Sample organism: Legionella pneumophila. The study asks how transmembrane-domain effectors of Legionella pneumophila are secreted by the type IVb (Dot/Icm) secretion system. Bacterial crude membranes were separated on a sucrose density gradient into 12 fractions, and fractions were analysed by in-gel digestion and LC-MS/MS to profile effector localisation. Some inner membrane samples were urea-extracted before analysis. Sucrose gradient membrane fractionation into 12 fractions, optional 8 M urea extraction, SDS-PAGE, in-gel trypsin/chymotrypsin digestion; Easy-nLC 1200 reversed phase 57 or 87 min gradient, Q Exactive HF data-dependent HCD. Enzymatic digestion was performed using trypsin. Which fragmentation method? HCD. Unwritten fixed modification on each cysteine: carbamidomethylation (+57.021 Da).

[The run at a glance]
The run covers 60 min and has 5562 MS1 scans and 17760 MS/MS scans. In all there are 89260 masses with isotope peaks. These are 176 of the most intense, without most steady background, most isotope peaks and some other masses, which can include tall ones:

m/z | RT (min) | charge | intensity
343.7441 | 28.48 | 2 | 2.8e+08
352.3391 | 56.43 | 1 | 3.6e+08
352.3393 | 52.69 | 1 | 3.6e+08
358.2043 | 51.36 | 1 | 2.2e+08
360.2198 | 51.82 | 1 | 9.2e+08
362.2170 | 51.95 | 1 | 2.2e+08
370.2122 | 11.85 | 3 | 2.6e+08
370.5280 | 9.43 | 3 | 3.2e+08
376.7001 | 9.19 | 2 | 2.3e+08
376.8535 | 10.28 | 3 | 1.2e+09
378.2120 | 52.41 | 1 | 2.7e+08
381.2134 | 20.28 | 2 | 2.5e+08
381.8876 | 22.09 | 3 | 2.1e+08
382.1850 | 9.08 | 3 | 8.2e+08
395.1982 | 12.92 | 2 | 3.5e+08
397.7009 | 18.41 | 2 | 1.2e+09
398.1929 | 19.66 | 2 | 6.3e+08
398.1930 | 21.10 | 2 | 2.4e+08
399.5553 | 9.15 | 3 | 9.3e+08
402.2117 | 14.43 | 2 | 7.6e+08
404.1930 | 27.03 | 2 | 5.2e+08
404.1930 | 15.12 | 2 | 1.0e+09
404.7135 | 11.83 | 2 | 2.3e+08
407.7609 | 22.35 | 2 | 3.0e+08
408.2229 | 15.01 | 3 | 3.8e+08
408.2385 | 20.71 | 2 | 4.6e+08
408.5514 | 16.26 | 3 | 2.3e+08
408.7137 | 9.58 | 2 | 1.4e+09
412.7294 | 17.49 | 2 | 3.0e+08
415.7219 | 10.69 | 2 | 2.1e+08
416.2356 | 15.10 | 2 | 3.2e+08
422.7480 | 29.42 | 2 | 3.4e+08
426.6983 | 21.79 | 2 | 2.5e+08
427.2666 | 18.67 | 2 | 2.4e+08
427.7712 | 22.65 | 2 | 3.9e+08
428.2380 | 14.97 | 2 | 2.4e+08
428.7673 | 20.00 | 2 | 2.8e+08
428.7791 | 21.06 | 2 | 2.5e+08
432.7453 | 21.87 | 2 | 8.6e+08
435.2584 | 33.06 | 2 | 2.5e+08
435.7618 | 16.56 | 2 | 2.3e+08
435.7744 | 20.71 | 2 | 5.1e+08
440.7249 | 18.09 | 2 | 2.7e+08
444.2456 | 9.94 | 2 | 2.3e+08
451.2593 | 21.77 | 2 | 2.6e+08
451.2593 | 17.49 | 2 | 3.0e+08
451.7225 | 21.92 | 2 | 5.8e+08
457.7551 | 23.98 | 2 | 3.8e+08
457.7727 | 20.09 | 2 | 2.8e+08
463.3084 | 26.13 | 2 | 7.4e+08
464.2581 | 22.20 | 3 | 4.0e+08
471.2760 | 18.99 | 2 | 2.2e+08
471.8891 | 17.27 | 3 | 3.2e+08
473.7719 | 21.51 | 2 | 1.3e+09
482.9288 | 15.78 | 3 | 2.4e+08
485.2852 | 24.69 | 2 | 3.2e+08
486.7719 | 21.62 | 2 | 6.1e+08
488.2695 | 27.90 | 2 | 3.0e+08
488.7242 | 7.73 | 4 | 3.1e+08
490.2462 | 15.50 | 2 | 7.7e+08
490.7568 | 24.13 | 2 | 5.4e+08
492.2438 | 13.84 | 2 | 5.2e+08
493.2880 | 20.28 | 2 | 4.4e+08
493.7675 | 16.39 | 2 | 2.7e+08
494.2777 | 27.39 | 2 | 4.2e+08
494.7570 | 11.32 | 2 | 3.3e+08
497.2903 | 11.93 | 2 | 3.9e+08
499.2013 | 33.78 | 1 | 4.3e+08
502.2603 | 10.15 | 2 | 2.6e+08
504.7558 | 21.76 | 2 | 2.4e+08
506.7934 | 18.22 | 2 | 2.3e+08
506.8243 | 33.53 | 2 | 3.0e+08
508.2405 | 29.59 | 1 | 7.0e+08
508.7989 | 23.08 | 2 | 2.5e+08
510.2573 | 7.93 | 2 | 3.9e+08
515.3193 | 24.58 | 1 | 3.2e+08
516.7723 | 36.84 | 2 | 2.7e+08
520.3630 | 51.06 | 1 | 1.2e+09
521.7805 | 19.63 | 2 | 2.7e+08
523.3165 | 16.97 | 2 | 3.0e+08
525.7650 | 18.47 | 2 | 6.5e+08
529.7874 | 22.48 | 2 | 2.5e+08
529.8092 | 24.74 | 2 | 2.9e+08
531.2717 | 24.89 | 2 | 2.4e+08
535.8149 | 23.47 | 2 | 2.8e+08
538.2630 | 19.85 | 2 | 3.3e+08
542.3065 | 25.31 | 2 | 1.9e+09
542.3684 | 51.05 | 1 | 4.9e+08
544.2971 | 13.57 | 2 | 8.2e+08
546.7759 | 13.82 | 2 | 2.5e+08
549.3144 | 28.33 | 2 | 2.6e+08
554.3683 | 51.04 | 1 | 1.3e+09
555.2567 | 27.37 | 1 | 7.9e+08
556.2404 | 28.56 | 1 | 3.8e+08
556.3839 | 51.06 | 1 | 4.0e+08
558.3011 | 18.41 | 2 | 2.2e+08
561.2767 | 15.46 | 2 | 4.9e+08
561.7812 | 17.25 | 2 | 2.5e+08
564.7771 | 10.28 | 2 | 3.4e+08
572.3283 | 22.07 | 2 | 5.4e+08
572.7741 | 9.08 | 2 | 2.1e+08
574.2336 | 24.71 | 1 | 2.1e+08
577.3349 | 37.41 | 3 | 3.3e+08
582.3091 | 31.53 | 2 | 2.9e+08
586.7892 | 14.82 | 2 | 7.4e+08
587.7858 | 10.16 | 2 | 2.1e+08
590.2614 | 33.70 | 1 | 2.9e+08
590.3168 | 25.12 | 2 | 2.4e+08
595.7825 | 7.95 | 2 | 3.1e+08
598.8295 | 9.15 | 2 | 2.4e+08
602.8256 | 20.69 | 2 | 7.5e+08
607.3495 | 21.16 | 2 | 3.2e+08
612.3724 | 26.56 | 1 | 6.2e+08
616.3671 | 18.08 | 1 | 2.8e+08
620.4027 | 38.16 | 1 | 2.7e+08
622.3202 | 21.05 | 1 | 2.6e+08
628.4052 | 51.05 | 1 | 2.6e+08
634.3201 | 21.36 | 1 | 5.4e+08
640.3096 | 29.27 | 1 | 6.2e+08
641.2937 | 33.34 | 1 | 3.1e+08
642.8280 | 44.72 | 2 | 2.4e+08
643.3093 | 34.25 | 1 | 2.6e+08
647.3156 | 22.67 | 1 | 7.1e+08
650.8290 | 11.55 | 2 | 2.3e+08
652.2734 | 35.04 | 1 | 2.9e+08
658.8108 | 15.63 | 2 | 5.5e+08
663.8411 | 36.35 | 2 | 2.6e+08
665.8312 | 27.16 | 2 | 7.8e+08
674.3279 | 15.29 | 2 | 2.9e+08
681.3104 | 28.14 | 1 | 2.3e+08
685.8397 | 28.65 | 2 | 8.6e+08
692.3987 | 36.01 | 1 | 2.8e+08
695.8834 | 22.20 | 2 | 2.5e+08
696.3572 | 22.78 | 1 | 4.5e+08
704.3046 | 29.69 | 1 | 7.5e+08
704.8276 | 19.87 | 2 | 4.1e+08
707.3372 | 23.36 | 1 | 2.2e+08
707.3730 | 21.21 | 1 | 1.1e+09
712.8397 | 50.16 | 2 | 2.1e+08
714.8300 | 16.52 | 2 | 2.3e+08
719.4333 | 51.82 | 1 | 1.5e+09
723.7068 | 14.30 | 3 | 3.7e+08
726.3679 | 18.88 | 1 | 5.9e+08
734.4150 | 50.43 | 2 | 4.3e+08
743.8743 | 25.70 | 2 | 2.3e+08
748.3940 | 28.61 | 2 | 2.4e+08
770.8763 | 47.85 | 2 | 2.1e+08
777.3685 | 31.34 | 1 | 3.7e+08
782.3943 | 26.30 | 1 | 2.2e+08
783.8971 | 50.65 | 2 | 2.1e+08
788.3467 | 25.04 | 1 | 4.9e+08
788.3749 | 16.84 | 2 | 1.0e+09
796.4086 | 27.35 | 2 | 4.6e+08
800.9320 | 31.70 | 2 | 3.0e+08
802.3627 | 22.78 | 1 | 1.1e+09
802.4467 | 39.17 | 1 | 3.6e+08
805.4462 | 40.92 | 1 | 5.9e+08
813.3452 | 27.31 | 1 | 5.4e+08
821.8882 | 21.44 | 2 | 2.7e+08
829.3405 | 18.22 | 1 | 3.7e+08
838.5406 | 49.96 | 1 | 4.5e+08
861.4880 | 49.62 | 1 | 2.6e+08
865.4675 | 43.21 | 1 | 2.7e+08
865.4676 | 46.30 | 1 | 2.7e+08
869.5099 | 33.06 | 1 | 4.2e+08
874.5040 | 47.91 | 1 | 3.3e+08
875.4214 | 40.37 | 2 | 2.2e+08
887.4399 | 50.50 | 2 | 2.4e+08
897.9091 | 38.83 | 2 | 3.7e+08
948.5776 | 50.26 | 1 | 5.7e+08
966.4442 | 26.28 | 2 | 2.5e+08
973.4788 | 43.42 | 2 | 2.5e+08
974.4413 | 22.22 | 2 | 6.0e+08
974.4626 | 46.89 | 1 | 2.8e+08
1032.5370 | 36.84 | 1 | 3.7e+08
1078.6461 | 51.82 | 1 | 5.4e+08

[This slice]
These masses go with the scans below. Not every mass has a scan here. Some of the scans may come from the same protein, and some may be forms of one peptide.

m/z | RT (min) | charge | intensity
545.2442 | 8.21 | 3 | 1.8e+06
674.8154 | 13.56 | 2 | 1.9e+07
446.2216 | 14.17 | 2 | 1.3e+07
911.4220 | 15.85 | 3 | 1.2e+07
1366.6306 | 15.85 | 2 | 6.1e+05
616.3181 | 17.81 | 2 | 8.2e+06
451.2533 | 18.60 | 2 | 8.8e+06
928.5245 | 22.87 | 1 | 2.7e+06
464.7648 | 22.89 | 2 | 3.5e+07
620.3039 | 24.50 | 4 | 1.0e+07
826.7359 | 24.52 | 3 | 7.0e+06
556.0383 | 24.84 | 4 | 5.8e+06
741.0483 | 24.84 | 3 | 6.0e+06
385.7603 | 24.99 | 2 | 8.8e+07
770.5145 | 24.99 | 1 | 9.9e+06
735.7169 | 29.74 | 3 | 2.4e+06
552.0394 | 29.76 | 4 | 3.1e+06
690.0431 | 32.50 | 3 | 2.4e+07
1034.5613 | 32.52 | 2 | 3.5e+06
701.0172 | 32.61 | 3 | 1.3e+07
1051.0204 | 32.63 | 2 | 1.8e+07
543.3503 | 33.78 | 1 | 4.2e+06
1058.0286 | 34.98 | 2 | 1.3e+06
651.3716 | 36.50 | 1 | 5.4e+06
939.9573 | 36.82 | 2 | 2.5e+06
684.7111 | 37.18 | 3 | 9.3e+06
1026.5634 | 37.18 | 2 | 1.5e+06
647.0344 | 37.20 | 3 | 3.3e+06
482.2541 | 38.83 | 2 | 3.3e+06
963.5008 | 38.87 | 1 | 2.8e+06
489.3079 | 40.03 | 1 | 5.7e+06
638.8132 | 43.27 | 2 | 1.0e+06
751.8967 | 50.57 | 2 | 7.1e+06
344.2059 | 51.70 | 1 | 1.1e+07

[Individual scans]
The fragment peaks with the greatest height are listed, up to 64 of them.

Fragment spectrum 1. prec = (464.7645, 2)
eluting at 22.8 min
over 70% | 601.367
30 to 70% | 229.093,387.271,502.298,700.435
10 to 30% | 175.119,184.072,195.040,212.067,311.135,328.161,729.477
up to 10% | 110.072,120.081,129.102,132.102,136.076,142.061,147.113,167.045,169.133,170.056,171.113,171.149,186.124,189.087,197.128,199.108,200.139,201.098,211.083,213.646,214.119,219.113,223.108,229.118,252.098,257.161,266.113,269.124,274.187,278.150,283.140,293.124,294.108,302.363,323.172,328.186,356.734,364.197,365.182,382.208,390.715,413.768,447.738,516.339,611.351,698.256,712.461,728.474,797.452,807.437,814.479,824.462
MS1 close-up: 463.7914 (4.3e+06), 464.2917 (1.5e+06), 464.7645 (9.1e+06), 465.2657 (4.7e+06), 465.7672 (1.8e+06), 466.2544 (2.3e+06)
What each peak is:
175.12  y1
186.12  NV-CO internal
201.10  a2
211.08  b2-H2O
212.07  b2-NH3
214.12  NV internal
229.09  b2
229.12  DL internal
257.16  y2-NH3
274.19  y2
311.14  b3-NH3
328.16  b3
328.19  VDL internal
387.27  y3
502.30  y4
601.37  y5
700.44  y6
797.45  y7-NH3
814.48  y7
Assignment: NNVVDLVR (0.99)
Source protein: Phosphate acyltransferase (plsX, Q5ZVP8)

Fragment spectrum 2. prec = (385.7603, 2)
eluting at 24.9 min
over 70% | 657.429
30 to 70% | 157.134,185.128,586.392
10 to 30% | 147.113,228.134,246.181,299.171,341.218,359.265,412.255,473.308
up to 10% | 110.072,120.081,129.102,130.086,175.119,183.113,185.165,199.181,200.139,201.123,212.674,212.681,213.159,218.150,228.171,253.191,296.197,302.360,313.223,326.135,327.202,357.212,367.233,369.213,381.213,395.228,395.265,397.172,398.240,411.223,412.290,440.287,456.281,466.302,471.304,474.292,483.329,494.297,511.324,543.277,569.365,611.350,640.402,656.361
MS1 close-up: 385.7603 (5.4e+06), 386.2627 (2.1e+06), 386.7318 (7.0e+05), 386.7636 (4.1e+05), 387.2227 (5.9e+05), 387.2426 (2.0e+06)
What each peak is:
129.10  y1-H2O
130.09  y1-NH3
147.11  y1
157.13  a2
185.13  b2
185.17  LV-CO internal
200.14  IN-CO internal
213.16  LV internal
228.13  IN internal
228.17  y2-H2O
246.18  y2
299.17  AIN internal
327.20  NLV internal
341.22  INL internal
359.27  y3
395.23  b4-NH3
412.26  b4
440.29  INLV internal
456.28  y4-NH3
473.31  y4
569.37  y5-NH3
586.39  y5
640.40  y6-NH3
657.43  y6
Assignment: IAINLVK (0.99)
Source protein: Phosphate acyltransferase (plsX, Q5ZVP8)

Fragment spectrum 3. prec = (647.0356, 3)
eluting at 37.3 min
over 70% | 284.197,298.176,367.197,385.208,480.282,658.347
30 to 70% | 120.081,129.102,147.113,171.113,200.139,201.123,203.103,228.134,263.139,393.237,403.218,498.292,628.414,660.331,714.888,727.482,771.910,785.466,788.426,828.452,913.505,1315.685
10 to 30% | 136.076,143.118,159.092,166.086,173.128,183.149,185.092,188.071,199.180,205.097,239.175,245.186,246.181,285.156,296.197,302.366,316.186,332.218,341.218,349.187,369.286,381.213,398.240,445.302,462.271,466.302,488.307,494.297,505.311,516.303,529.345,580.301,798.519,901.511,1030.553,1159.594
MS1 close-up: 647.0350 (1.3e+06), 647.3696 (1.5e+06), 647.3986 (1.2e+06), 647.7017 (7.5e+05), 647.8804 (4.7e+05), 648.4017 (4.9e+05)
What each peak is:
129.10  y1-H2O
143.12  a2
147.11  y1
171.11  b2
246.18  y2
284.20  b3
285.16  NIG internal
341.22  LLN internal
398.24  GLLN internal
494.30  b5-NH3
580.30  y10²⁺
658.35  y12²⁺
660.33  y6
714.89  y13²⁺
771.91  y14²⁺
788.43  y7
828.45  y15²⁺
901.51  y8
913.51  y17²⁺
1030.55  y9
1159.59  y10
1315.69  y12
Assignment: IGLLNIGVEEIKGNDQVK (0.99)
Source protein: Phosphate acyltransferase (plsX, Q5ZVP8)

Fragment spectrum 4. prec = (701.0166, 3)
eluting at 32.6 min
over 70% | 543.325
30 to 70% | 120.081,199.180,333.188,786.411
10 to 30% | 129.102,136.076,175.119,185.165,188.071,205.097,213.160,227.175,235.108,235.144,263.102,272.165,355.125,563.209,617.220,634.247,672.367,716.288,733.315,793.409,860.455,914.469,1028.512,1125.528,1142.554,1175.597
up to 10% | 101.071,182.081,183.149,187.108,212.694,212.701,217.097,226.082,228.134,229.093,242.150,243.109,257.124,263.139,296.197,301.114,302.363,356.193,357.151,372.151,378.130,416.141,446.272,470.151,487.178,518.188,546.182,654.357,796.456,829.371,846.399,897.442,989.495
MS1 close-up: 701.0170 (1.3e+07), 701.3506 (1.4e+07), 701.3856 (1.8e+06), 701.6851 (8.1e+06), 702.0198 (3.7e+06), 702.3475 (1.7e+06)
What each peak is:
101.07  imm. Q
120.08  imm. F
175.12  y1
185.17  VL-CO internal
199.18  LL-CO internal
213.16  VL internal
227.18  LL internal
228.13  LN internal
229.09  NN internal
235.11  a2
242.15  AAV internal
243.11  NQ internal
257.12  NAA internal
263.10  b2
272.17  y5²⁺
301.11  DNA internal
333.19  y3
356.19  NAAV internal
357.15  NNQ internal
372.15  QNE internal
378.13  b3
416.14  DDNA internal
446.27  y4
543.33  y5
546.18  b5-NH3
563.21  b5
617.22  b6-NH3
634.25  b6
654.36  y6-H2O
672.37  y6
716.29  b7-NH3
733.32  b7
786.41  y7
829.37  b8-NH3
846.40  b8
897.44  y8-NH3
914.47  y8
1028.51  y9
1125.53  y10-NH3
1142.55  y10
Assignment: FDDNAAVLLNNQNEPIGTR (0.99)
Source protein: Large ribosomal subunit protein uL14 (rplN, Q5ZYN3)

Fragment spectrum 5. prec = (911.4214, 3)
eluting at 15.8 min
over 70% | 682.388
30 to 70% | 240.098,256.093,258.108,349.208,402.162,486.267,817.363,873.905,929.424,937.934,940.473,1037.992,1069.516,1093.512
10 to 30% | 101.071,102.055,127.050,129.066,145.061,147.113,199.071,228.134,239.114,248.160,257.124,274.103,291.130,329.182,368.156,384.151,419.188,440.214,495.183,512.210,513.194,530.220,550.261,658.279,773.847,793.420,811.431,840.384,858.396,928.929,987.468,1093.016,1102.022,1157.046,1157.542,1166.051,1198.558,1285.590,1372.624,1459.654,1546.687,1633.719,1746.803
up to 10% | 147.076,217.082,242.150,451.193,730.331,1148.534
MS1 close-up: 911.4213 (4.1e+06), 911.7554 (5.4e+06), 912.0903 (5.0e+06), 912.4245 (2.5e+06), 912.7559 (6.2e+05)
What each peak is:
101.07  imm. Q
102.06  imm. E
127.05  b2-H2O
145.06  b2
147.11  y1
199.07  SE-H2O internal
217.08  SE internal
228.13  VQ internal
239.11  HT internal
240.10  EQ-H2O internal
242.15  QL internal
248.16  y2
256.09  b3-H2O
257.12  QQ internal
258.11  EQ internal
274.10  b3
329.18  QTV internal
349.21  y3
384.15  b4-H2O
402.16  b4
486.27  y4
512.21  b5-H2O
513.19  b5-NH3
530.22  b5
658.28  b6
682.39  y6
730.33  y13²⁺
773.85  y14²⁺
793.42  y7-H2O
811.43  y7
817.36  y15²⁺
840.38  b8-H2O
858.40  b8
873.91  y16²⁺
928.93  y17-H2O²⁺
929.42  y17-NH3²⁺
937.93  y17²⁺
940.47  y8
987.47  y18²⁺
1037.99  y19²⁺
1069.52  y9
1093.02  y20-H2O²⁺
1093.51  y20-NH3²⁺
1102.02  y20²⁺
1157.05  y21-H2O²⁺
1157.54  y21-NH3²⁺
1166.05  y21²⁺
1198.56  y10
1285.59  y11
1372.62  y12
1459.65  y13
1546.69  y14
1633.72  y15
1746.80  y16
Assignment: GSEQQQTVQLSSSSSEEEEPVHTTK (0.99)
Source protein: Lpg2884 family Dot/Icm T4SS effector (JBJ86_03875, A0AAN5PF52)

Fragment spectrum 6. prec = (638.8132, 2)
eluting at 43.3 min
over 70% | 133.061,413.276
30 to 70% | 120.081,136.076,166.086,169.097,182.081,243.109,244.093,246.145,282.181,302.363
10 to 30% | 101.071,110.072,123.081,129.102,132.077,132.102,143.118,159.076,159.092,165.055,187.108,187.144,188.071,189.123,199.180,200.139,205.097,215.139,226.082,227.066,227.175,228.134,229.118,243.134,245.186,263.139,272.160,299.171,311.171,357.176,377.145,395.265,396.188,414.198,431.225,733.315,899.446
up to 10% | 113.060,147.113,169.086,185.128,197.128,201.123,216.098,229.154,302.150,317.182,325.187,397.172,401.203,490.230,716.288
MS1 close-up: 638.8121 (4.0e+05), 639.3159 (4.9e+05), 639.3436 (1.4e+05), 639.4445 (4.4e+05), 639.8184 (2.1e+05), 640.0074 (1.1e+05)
What each peak is:
101.07  imm. Q
120.08  imm. F
132.10  y1
189.12  y2
216.10  a2
226.08  b2-H2O
227.07  b2-NH3
244.09  b2
299.17  y3-H2O
317.18  y3
357.18  b3
377.15  NDF internal
414.20  y4-NH3
431.23  y4
490.23  INDF internal
716.29  b6-NH3
733.32  b6
Assignment: DQINDFINQGL (0.99)
Source protein: Phosphate acyltransferase (plsX, Q5ZVP8)

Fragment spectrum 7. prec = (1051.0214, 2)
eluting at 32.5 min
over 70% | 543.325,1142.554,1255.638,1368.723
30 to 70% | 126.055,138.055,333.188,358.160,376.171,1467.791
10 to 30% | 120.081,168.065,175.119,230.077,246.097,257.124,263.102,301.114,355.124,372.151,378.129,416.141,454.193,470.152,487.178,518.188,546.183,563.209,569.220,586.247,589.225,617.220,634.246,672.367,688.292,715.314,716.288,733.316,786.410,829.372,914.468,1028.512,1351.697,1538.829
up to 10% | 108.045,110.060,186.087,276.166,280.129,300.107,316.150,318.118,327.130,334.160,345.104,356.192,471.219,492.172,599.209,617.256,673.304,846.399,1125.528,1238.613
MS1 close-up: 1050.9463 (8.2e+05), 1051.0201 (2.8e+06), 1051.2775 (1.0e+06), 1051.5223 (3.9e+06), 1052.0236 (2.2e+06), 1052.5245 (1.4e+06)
Same neutral mass as scan 4, in a different charge state and at about the same time. Recurring here: scan 4's y1, y3, y5, y6, y7, y8, y9 and y10.
What each peak is:
120.08  imm. F
175.12  y1
186.09  NA internal
230.08  DN internal
257.12  NAA internal
263.10  b2
276.17  y2
301.11  DNA internal
333.19  y3
345.10  DDN internal
356.19  NAAV internal
372.15  QNE internal
378.13  b3
416.14  DDNA internal
492.17  b4
543.33  y5
546.18  b5-NH3
563.21  b5
617.22  b6-NH3
634.25  b6
672.37  y6
716.29  b7-NH3
733.32  b7
786.41  y7
829.37  b8-NH3
846.40  b8
914.47  y8
1028.51  y9
1125.53  y10-NH3
1142.55  y10
1238.61  y11-NH3
1255.64  y11
1351.70  y12-NH3
1368.72  y12
1467.79  y13
1538.83  y14
Assignment: FDDNAAVLLNNQNEPIGTR (0.99)
Source protein: Large ribosomal subunit protein uL14 (rplN, Q5ZYN3)

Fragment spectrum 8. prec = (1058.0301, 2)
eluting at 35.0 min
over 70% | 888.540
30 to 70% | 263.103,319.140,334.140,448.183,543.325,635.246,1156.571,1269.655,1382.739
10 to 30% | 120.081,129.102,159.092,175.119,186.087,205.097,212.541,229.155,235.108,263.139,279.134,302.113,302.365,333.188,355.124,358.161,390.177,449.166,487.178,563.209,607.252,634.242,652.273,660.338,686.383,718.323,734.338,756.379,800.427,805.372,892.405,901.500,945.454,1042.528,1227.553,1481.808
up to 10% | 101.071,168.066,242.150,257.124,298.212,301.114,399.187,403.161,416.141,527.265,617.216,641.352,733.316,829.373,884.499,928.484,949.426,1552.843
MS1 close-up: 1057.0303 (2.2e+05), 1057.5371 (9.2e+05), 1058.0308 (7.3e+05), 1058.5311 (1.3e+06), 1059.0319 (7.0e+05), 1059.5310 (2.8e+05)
Against scan 7, the neutral mass is about 14.02 Da heavier. Recurring here: scan 7's b2, b5, b6, b7, y1, y3 and y5. Shifted by that mass: that scan's y6 to 686.38, y7 to 800.43, y8 to 928.48, y9 to 1042.53, y10 to 1156.57.
What each peak is:
101.07  imm. Q
120.08  imm. F
175.12  y1
235.11  a2
242.15  AAV internal
257.12  NAA internal
263.10  b2
301.11  DNA internal
333.19  y3
416.14  DDNA internal
543.33  y5
563.21  b5
617.22  b6-NH3
634.24  b6
686.38  y6
733.32  b7
800.43  y7
829.37  b8-NH3
928.48  y8
1042.53  y9
1156.57  y10
1269.66  y11
1382.74  y12
1481.81  y13
1552.84  y14
Assignment: FDDNAAVLLNNQNE[Methyl]PIGTR (0.90)
Source protein: Large ribosomal subunit protein uL14 (rplN, Q5ZYN3)

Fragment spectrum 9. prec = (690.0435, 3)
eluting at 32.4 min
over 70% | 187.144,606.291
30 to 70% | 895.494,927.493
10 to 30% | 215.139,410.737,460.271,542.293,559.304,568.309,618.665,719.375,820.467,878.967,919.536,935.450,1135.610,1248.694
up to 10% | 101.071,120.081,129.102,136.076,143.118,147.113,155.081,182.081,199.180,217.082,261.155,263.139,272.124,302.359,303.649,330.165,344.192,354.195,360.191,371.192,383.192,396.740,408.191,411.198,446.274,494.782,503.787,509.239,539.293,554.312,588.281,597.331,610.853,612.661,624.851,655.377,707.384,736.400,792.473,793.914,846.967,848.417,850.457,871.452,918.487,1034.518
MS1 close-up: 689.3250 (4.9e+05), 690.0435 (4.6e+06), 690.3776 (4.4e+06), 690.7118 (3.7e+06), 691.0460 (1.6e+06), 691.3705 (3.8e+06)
What each peak is:
129.10  y1-H2O
147.11  y1
155.08  PG internal
187.14  a2
215.14  b2
217.08  SE internal
261.16  y3
303.65  y6²⁺
330.17  SEL internal
344.19  y4-CH4SO
360.19  y7²⁺
383.19  PGID internal
408.19  y4
509.24  y5
539.29  PGIDR internal
542.29  y6-CH4SO
588.28  y6-H2O
606.29  y6
610.85  b12²⁺
618.67  y18³⁺
655.38  y7-CH4SO
719.38  y7
736.40  y14²⁺
793.91  y15²⁺
846.97  y17-CH4SO²⁺
848.42  y8
850.46  y16²⁺
871.45  y9-CH4SO
878.97  y17²⁺
895.49  y18-CH4SO²⁺
918.49  y18-H2O²⁺
927.49  y18²⁺
935.45  y9
1034.52  y10
Assignment: TLPGIDRPAIVSELPTM[Oxidation]GGK (0.99)
Source protein: Phosphate acyltransferase (plsX, Q5ZVP8)

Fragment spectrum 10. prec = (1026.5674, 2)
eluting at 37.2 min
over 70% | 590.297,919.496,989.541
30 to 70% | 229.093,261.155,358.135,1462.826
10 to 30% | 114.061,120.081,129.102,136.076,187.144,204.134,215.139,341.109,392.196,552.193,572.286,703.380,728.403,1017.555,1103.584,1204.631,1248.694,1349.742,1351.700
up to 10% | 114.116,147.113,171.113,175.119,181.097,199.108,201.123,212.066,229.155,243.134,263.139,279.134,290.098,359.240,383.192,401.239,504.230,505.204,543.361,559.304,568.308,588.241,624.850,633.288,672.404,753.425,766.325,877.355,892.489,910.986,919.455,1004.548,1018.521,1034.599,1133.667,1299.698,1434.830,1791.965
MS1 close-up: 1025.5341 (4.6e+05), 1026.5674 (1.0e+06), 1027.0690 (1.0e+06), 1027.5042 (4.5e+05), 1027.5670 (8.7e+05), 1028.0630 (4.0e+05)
Against scan 9, this peptide measures about 15.99 Da lighter. The peaks in common include scan 9's b2, y1 and y3. Moved by the same mass: scan 9's y4 to 392.20, y6 to 590.30, y7 to 703.38, y9 to 919.46, y10 to 1018.52.
What each peak is:
129.10  y1-H2O
147.11  y1
171.11  GI internal
181.10  PT-H2O internal
187.14  a2
199.11  PT internal
204.13  y2
215.14  b2
243.13  EL internal
261.16  y3
383.19  PGID internal
392.20  y4
572.29  y6-H2O
590.30  y6
703.38  y7
728.40  y14²⁺
753.43  b7
910.99  y18-NH3²⁺
919.46  y9
919.50  y18²⁺
1017.56  p-H2O²⁺
1018.52  y10
1034.60  b10
1133.67  b11
1299.70  y13
1349.74  b13
1434.83  a14
1462.83  b14
1791.97  b17
Assignment: TLPGIDRPAIVSELPTMGGK (0.99)
Source protein: Phosphate acyltransferase (plsX, Q5ZVP8)

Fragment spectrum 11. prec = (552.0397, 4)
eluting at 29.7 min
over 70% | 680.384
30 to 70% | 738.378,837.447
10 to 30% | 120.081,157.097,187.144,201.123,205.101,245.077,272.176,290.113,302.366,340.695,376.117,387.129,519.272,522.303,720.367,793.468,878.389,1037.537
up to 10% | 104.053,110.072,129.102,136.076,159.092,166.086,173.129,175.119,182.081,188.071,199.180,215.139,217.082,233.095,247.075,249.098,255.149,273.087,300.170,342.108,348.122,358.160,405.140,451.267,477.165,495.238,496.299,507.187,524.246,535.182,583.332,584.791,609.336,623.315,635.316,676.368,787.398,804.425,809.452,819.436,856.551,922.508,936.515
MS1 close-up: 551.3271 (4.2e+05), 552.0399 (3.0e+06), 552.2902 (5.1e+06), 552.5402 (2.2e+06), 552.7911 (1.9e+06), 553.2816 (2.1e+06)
What each peak is:
104.05  imm. M
110.07  imm. H
173.13  VT-CO internal
175.12  y1
187.14  a2
201.12  VT internal
205.10  TM-CO internal
215.14  b2
217.08  SE internal
233.10  TM internal
245.08  DE internal
247.08  MD internal
340.70  y6²⁺
348.12  TMD internal
358.16  DEL internal
376.12  MDE internal
451.27  b4
477.17  TMDE internal
496.30  y4
519.27  y9²⁺
522.30  b5
583.33  y5
584.79  y10²⁺
609.34  b6
635.32  y11²⁺
680.38  y6
720.37  b7-H2O
738.38  b7
793.47  y7
809.45  a8
819.44  b8-H2O
837.45  b8
922.51  y8
936.52  b9
1037.54  y9
Assignment: TIVHASEVVTMDELPSHALR (0.99)
Source protein: Phosphate acyltransferase (plsX, Q5ZVP8)

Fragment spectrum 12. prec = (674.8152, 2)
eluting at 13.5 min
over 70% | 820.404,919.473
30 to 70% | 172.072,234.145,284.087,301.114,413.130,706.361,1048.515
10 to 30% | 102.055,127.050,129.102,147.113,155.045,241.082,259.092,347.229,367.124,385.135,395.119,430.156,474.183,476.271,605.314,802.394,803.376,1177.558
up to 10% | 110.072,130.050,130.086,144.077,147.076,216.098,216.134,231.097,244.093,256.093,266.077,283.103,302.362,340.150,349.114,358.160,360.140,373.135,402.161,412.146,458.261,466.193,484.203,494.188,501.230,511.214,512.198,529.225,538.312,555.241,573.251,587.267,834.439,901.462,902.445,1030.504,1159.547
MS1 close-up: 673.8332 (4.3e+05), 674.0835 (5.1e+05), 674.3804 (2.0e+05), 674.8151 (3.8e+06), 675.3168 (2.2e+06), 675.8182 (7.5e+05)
What each peak is: no assignments
Assignment: none found

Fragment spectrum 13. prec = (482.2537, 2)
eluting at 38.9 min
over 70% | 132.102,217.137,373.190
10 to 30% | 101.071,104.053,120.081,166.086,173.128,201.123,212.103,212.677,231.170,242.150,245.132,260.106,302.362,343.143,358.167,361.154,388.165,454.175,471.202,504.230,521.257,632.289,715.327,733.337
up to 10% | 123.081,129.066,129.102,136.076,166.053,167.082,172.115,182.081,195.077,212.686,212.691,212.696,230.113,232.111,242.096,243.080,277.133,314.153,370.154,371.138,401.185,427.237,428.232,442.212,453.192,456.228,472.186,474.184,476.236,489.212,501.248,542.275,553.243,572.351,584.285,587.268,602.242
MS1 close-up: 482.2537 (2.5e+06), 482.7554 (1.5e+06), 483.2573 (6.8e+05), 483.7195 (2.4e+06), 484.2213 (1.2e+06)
What each peak is:
101.07  imm. Q
104.05  imm. M
132.10  y1
173.13  TV-CO internal
201.12  TV internal
212.10  QT-H2O internal
217.14  a2
230.11  QT internal
231.17  y2
232.11  QM-CO internal
242.15  IQ internal
245.13  b2
260.11  QM internal
343.14  MQT-H2O internal
361.15  MQT internal
373.19  b3
388.17  QMQ internal
476.24  a4
489.21  QMQT internal
501.25  IQMQ internal
504.23  b4
632.29  b5
715.33  b6-H2O
733.34  b6
Assignment: MIQMQTVL (0.99)
Source protein: Large ribosomal subunit protein uL14 (rplN, Q5ZYN3)

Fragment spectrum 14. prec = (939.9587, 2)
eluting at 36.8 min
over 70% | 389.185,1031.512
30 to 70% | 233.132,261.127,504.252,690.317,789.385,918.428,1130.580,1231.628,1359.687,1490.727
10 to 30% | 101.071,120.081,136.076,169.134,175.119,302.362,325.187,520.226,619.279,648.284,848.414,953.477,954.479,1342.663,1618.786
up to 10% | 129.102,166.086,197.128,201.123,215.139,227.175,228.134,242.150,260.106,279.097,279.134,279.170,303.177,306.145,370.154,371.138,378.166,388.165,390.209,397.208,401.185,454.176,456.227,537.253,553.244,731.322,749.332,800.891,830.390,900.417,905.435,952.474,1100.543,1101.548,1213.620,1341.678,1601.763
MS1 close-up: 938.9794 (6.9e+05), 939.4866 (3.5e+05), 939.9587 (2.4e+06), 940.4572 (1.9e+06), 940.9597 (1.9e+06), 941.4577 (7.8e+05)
What each peak is:
101.07  imm. Q
175.12  y1
197.13  b2-CH4SO
201.12  TV internal
233.13  a2
242.15  IQ internal
260.11  QM internal
261.13  b2
303.18  y3
325.19  b3-CH4SO
388.17  QMQ internal
389.19  b3
390.21  y4
456.23  b4-CH4SO
504.25  y5
520.23  b4
619.28  y6
648.28  b5
690.32  y7
731.32  b6-H2O
749.33  b6
789.39  y8
800.89  y15-H2O²⁺
830.39  b7-H2O
900.42  y9-H2O
918.43  y9
1031.51  y10
1130.58  y11
1213.62  y12-H2O
1231.63  y12
1341.68  y13-H2O
1342.66  y13-NH3
1359.69  y13
1490.73  y14
1601.76  y15-NH3
1618.79  y15
Assignment: M[Oxidation]IQMQTVLEVADNSGAR (0.99)
Source protein: Large ribosomal subunit protein uL14 (rplN, Q5ZYN3)

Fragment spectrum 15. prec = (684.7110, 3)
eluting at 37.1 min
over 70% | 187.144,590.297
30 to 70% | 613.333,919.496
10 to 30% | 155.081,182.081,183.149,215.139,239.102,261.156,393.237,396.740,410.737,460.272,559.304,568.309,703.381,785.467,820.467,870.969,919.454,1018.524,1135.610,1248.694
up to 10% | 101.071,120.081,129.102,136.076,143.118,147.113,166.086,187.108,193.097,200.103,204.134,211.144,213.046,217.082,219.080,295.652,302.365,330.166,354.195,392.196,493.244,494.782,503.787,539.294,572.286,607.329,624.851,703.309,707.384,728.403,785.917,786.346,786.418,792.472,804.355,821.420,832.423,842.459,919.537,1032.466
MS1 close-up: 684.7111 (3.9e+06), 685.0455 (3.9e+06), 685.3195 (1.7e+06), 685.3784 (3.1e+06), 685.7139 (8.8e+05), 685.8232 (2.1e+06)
Same neutral mass as scan 10, at another charge and at about the same time. Recurring here: that scan's y3, y4, y6, y7, y9, y10, y14²⁺ and y18²⁺.
What each peak is:
129.10  y1-H2O
147.11  y1
155.08  PG internal
183.15  LP-CO internal
187.11  y2-NH3
187.14  a2
204.13  y2
211.14  LP internal
215.14  b2
217.08  SE internal
261.16  y3
295.65  y6²⁺
330.17  SEL internal
392.20  y4
493.24  y5
539.29  PGIDR internal
572.29  y6-H2O
590.30  y6
613.33  y18³⁺
703.38  y7
728.40  y14²⁺
785.92  y15²⁺
786.42  y15²⁺ iso1
832.42  y8
842.46  y16²⁺
870.97  y17²⁺
919.45  y9
919.50  y18²⁺
1018.52  y10
Assignment: TLPGIDRPAIVSELPTMGGK (0.99)
Source protein: Phosphate acyltransferase (plsX, Q5ZVP8)

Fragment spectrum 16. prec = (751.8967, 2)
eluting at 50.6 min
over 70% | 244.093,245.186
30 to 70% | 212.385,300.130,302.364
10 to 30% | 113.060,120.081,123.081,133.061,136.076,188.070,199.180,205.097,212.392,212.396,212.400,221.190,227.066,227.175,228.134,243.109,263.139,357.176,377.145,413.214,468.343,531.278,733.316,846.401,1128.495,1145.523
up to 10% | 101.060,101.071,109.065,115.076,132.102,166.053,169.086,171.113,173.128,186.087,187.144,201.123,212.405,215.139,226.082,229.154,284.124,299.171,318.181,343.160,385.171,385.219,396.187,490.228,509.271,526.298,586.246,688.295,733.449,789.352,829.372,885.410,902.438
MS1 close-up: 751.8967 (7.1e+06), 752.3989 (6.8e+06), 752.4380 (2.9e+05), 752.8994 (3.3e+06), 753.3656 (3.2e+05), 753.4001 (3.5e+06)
Compared with scan 6, the neutral mass is about 226.17 Da heavier. The peaks in common include scan 6's b2, b3, b6 and y1.
What each peak is:
101.07  imm. Q
120.08  imm. F
132.10  y1
226.08  b2-H2O
227.07  b2-NH3
227.18  y2-H2O
244.09  b2
245.19  y2
299.17  QGL internal
300.13  NQG internal
343.16  IND internal
357.18  b3
377.15  NDF internal
413.21  INQG internal
490.23  INDF internal
586.25  b5
733.32  b6
829.37  b7-NH3
846.40  b7
1128.50  b10-NH3
1145.52  b10
Assignment: DQINDFINQGLLL (0.99)
Source protein: Phosphate acyltransferase (plsX, Q5ZVP8)

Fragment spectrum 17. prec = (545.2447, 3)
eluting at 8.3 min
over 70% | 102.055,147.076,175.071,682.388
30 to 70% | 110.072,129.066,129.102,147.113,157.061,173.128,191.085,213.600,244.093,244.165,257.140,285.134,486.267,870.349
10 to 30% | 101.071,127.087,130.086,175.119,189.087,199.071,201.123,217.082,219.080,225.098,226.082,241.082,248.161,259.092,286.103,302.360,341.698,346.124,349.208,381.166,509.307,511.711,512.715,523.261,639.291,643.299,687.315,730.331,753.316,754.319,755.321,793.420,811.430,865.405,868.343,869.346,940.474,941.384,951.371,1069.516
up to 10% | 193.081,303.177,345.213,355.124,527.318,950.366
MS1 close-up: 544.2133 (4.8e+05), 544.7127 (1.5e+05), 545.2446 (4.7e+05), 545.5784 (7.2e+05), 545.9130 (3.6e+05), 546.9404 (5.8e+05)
Relative to scan 5, this peptide measures about 1098.53 Da lighter. The peaks in common include that scan's y2, y3, y4, y6, y7, y8, y9 and y13²⁺.
What each peak is:
102.06  imm. E
110.07  imm. H
129.10  y1-H2O
130.09  y1-NH3
147.08  a2
147.11  y1
157.06  b2-H2O
175.07  b2
189.09  SE-CO internal
199.07  SE-H2O internal
217.08  SE internal
241.08  EE-H2O internal
244.09  b3-H2O
248.16  y2
259.09  EE internal
341.70  y6²⁺
346.12  SEE internal
349.21  y3
486.27  y4
643.30  y11²⁺
682.39  y6
730.33  y13²⁺
793.42  y7-H2O
811.43  y7
940.47  y8
1069.52  y9
Assignment: SSSSSEEEEPVHTTK (0.99)
Source protein: Lpg2884 family Dot/Icm T4SS effector (JBJ86_03875, A0AAN5PF52)

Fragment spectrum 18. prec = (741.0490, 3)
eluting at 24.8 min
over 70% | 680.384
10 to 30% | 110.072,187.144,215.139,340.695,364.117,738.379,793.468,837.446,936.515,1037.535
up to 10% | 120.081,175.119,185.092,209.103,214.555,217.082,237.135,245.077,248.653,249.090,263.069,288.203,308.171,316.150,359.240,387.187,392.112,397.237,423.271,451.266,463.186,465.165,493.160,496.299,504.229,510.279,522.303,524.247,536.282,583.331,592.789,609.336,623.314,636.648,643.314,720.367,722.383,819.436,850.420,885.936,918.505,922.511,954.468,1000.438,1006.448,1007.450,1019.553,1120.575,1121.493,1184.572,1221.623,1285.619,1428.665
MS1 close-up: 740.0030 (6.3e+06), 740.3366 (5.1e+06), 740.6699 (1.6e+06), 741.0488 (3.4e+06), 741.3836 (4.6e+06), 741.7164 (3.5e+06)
Against scan 11, this peptide measures about 16.00 Da heavier. The peaks in common include scan 11's y1, y4, y5, y6, y6²⁺, y7, y8 and y9. Moved by the same mass, divided by the ion's charge: that scan's y10²⁺ to 592.79, y11²⁺ to 643.31.
What each peak is:
110.07  imm. H
175.12  y1
185.09  PS internal
187.14  a2
209.10  HA internal
215.14  b2
217.08  SE internal
237.14  VH internal
245.08  DE internal
248.65  y4²⁺
249.09  TM[Oxidation] internal
263.07  M[Oxidation]D internal
288.20  y2
308.17  VHA internal
316.15  SEV internal
340.70  y6²⁺
359.24  y3
364.12  TM[Oxidation]D internal
387.19  ASEV internal
392.11  M[Oxidation]DE internal
397.24  y7²⁺
423.27  a4
451.27  b4
463.19  VTM[Oxidation]D internal
493.16  TM[Oxidation]DE internal
496.30  y4
510.28  b10-H2O²⁺
522.30  b5
583.33  y5
592.79  y10²⁺
609.34  b6
636.65  y17³⁺
643.31  y11²⁺
680.38  y6
720.37  b7-H2O
738.38  b7
793.47  y7
819.44  b8-H2O
837.45  b8
850.42  y15²⁺
885.94  y16²⁺
918.51  b9-H2O
922.51  y8
936.52  b9
954.47  y17²⁺
1019.55  b10-H2O
1037.54  y9
1120.58  y10-CH4SO
1184.57  y10
1221.62  y11-CH4SO
1285.62  y11
1428.67  b13
Assignment: TIVHASEVVTM[Oxidation]DELPSHALR (0.99)
Source protein: Phosphate acyltransferase (plsX, Q5ZVP8)

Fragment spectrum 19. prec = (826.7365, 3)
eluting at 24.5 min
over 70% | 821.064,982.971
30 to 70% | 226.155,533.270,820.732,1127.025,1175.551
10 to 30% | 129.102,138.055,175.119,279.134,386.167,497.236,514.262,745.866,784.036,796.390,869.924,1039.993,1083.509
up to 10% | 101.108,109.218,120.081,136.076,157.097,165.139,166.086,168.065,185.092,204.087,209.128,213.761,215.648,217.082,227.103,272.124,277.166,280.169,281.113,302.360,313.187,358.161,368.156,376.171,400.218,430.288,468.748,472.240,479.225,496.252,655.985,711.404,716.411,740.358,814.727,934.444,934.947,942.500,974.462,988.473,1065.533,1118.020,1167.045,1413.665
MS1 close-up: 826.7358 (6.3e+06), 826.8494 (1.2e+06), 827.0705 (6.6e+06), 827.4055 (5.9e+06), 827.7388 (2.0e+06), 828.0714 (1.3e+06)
What each peak is:
101.11  a1
120.08  imm. F
157.10  b3²⁺
175.12  y1
185.09  PS internal
209.13  b2-NH3
215.65  y3²⁺
226.16  b2
227.10  PE internal
272.12  PSS internal
280.17  y4²⁺
313.19  b3
358.16  EEV internal
386.17  PSSN internal
400.22  b4
430.29  y3
468.75  y7²⁺
496.25  b5-H2O
497.24  b5-NH3
514.26  b5
533.27  y8²⁺
740.36  b7
745.87  y12²⁺
784.04  y20³⁺
796.39  y13²⁺
820.73  p-H2O³⁺
821.06  p-NH3³⁺
869.92  y14²⁺
934.44  y15²⁺
934.95  y15²⁺ iso1
974.46  y16-NH3²⁺
982.97  y16²⁺
988.47  b9
1039.99  y17²⁺
1065.53  y8
1083.51  y18²⁺
1118.02  y19-H2O²⁺
1127.03  y19²⁺
1167.05  y20-NH3²⁺
1175.55  y20²⁺
1413.67  b13
Assignment: KPSSNPEFTPVNDETFEEVRR (0.99)
Source protein: Lpg2884 family Dot/Icm T4SS effector (JBJ86_03875, A0AAN5PF52)

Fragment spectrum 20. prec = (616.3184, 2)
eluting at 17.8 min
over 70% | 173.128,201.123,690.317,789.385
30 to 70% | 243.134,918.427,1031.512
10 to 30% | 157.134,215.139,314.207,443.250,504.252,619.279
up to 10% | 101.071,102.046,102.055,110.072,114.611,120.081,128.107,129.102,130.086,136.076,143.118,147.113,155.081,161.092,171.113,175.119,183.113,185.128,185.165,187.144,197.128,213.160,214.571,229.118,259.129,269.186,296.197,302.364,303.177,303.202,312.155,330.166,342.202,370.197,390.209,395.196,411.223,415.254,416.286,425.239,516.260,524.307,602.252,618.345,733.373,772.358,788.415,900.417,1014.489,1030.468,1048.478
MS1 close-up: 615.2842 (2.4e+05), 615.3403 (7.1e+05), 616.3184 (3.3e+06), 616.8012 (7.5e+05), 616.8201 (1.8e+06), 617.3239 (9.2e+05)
Compared with scan 14, the neutral mass is about 647.28 Da lighter. Shared peaks include scan 14's y3, y4, y5, y6, y7, y8, y9 and y10.
What each peak is:
102.06  imm. E
143.12  VA-CO internal
171.11  VA internal
173.13  a2
175.12  y1
183.11  b2-H2O
185.17  VL-CO internal
201.12  b2
213.16  VL internal
215.14  LE-CO internal
229.12  EV internal
243.13  LE internal
296.20  b3-H2O
303.18  y3
314.21  b3
342.20  VLE internal
390.21  y4
395.20  y8²⁺
415.25  a4
425.24  b4-H2O
443.25  b4
504.25  y5
516.26  y10²⁺
524.31  b5-H2O
602.25  y6-NH3
619.28  y6
690.32  y7
772.36  y8-NH3
789.39  y8
900.42  y9-H2O
918.43  y9
1014.49  y10-NH3
1031.51  y10
Assignment: TVLEVADNSGAR (0.99)
Source protein: Large ribosomal subunit protein uL14 (rplN, Q5ZYN3)

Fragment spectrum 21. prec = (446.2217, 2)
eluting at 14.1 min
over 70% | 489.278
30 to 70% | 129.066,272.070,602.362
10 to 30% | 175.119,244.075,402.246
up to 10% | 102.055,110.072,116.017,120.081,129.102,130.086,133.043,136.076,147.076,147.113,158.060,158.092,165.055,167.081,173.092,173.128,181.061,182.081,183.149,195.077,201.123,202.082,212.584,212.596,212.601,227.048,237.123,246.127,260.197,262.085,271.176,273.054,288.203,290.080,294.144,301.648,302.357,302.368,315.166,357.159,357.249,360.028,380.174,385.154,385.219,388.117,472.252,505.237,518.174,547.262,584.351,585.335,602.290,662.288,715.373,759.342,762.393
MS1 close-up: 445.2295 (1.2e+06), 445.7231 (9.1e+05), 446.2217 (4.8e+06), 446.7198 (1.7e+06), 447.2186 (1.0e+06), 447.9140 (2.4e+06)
What each peak is:
102.06  a1
133.04  imm. C(cam)
158.09  y1-NH3
173.13  IS-CO internal
175.12  y1
201.12  IS internal
202.08  SN internal
262.09  a2
271.18  y2-NH3
272.07  b2-H2O
288.20  y2
290.08  b2
315.17  ISN internal
385.15  b3-H2O
385.22  y3-NH3
402.25  y3
472.25  y4-NH3
489.28  y4
584.35  y5-H2O
585.34  y5-NH3
602.36  y5
762.39  y6
Assignment: ECISNLR (0.99)
Source protein: Lpg2884 family Dot/Icm T4SS effector (JBJ86_03875, A0AAN5PF52)

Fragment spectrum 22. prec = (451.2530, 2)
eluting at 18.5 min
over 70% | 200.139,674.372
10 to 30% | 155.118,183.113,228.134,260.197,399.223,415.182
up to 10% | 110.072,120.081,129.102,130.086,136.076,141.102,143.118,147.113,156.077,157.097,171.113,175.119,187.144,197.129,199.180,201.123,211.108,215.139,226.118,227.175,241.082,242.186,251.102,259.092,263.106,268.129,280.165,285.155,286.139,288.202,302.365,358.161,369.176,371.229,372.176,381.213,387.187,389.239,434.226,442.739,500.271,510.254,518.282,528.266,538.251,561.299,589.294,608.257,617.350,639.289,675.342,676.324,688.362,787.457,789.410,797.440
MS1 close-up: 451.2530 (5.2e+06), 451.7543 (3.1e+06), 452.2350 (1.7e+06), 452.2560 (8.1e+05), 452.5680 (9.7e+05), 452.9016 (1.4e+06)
What each peak is:
129.10  y1-H2O
130.09  y1-NH3
143.12  IG-CO internal
147.11  y1
157.10  GV internal
171.11  IG internal
200.14  a2
211.11  b2-NH3
228.13  b2
241.08  EE-H2O internal
242.19  y2-H2O
259.09  EE internal
260.20  y2
268.13  b3-NH3
285.16  b3
286.14  GVE internal
358.16  VEE internal
371.23  y3-H2O
372.18  EEI internal
389.24  y3
399.22  IGVE internal
415.18  GVEE internal
442.74  p-NH3²⁺
500.27  y4-H2O
518.28  y4
617.35  y5
674.37  y6
787.46  y7
Assignment: NIGVEEIK (0.99)
Source protein: Phosphate acyltransferase (plsX, Q5ZVP8)

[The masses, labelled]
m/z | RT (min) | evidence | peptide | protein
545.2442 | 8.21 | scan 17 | SSSSSEEEEPVHTTK | Lpg2884 family Dot/Icm T4SS effector (A0AAN5PF52)
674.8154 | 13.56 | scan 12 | unknown | -
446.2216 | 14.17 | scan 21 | ECISNLR | Lpg2884 family Dot/Icm T4SS effector (A0AAN5PF52)
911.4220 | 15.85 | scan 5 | GSEQQQTVQLSSSSSEEEEPVHTTK | Lpg2884 family Dot/Icm T4SS effector (A0AAN5PF52)
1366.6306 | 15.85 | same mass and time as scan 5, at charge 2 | GSEQQQTVQLSSSSSEEEEPVHTTK | Lpg2884 family Dot/Icm T4SS effector (A0AAN5PF52)
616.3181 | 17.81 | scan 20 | TVLEVADNSGAR | rplN
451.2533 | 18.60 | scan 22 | NIGVEEIK | plsX
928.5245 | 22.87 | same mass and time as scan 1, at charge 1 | NNVVDLVR | plsX
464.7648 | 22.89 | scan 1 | NNVVDLVR | plsX
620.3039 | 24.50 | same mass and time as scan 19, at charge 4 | KPSSNPEFTPVNDETFEEVRR | Lpg2884 family Dot/Icm T4SS effector (A0AAN5PF52)
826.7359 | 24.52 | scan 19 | KPSSNPEFTPVNDETFEEVRR | Lpg2884 family Dot/Icm T4SS effector (A0AAN5PF52)
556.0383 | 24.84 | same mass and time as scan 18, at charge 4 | TIVHASEVVTM[Oxidation]DELPSHALR | plsX
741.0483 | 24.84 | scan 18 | TIVHASEVVTM[Oxidation]DELPSHALR | plsX
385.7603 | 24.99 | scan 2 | IAINLVK | plsX
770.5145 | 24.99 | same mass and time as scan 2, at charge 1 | IAINLVK | plsX
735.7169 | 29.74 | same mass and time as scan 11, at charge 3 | TIVHASEVVTMDELPSHALR | plsX
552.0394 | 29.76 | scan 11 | TIVHASEVVTMDELPSHALR | plsX
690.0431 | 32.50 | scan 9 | TLPGIDRPAIVSELPTM[Oxidation]GGK | plsX
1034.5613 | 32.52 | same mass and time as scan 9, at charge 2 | TLPGIDRPAIVSELPTM[Oxidation]GGK | plsX
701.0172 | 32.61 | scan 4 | FDDNAAVLLNNQNEPIGTR | rplN
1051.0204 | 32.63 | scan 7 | FDDNAAVLLNNQNEPIGTR | rplN
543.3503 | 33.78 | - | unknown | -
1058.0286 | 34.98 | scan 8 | FDDNAAVLLNNQNE[Methyl]PIGTR | rplN
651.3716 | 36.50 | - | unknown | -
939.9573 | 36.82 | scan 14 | M[Oxidation]IQMQTVLEVADNSGAR | rplN
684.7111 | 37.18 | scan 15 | TLPGIDRPAIVSELPTMGGK | plsX
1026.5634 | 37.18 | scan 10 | TLPGIDRPAIVSELPTMGGK | plsX
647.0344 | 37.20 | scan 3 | IGLLNIGVEEIKGNDQVK | plsX
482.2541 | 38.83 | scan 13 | MIQMQTVL | rplN
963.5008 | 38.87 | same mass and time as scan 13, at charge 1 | MIQMQTVL | rplN
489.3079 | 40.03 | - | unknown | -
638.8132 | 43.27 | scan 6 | DQINDFINQGL | plsX
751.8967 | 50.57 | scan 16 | DQINDFINQGLLL | plsX
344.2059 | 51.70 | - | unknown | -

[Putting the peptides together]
- Scans 1, 2, 3, 6, 9, 10, 11, 15, 16, 18 and 22: 8 peptides of Phosphate acyltransferase (plsX, Q5ZVP8). These scans cover residues 61-80, 89-95, 121-140, 179-196 and 322-342 of its 342 residues.
- Scans 4, 7, 8, 13, 14 and 20: 4 peptides of Large ribosomal subunit protein uL14 (rplN, Q5ZYN3). These scans cover residues 1-17 and 79-97 of its 121 residues.
- Scans 5, 17, 19 and 21: 4 peptides of Lpg2884 family Dot/Icm T4SS effector (JBJ86_03875, A0AAN5PF52). These scans cover residues 157-163, 166-186 and 195-219 of its 245 residues.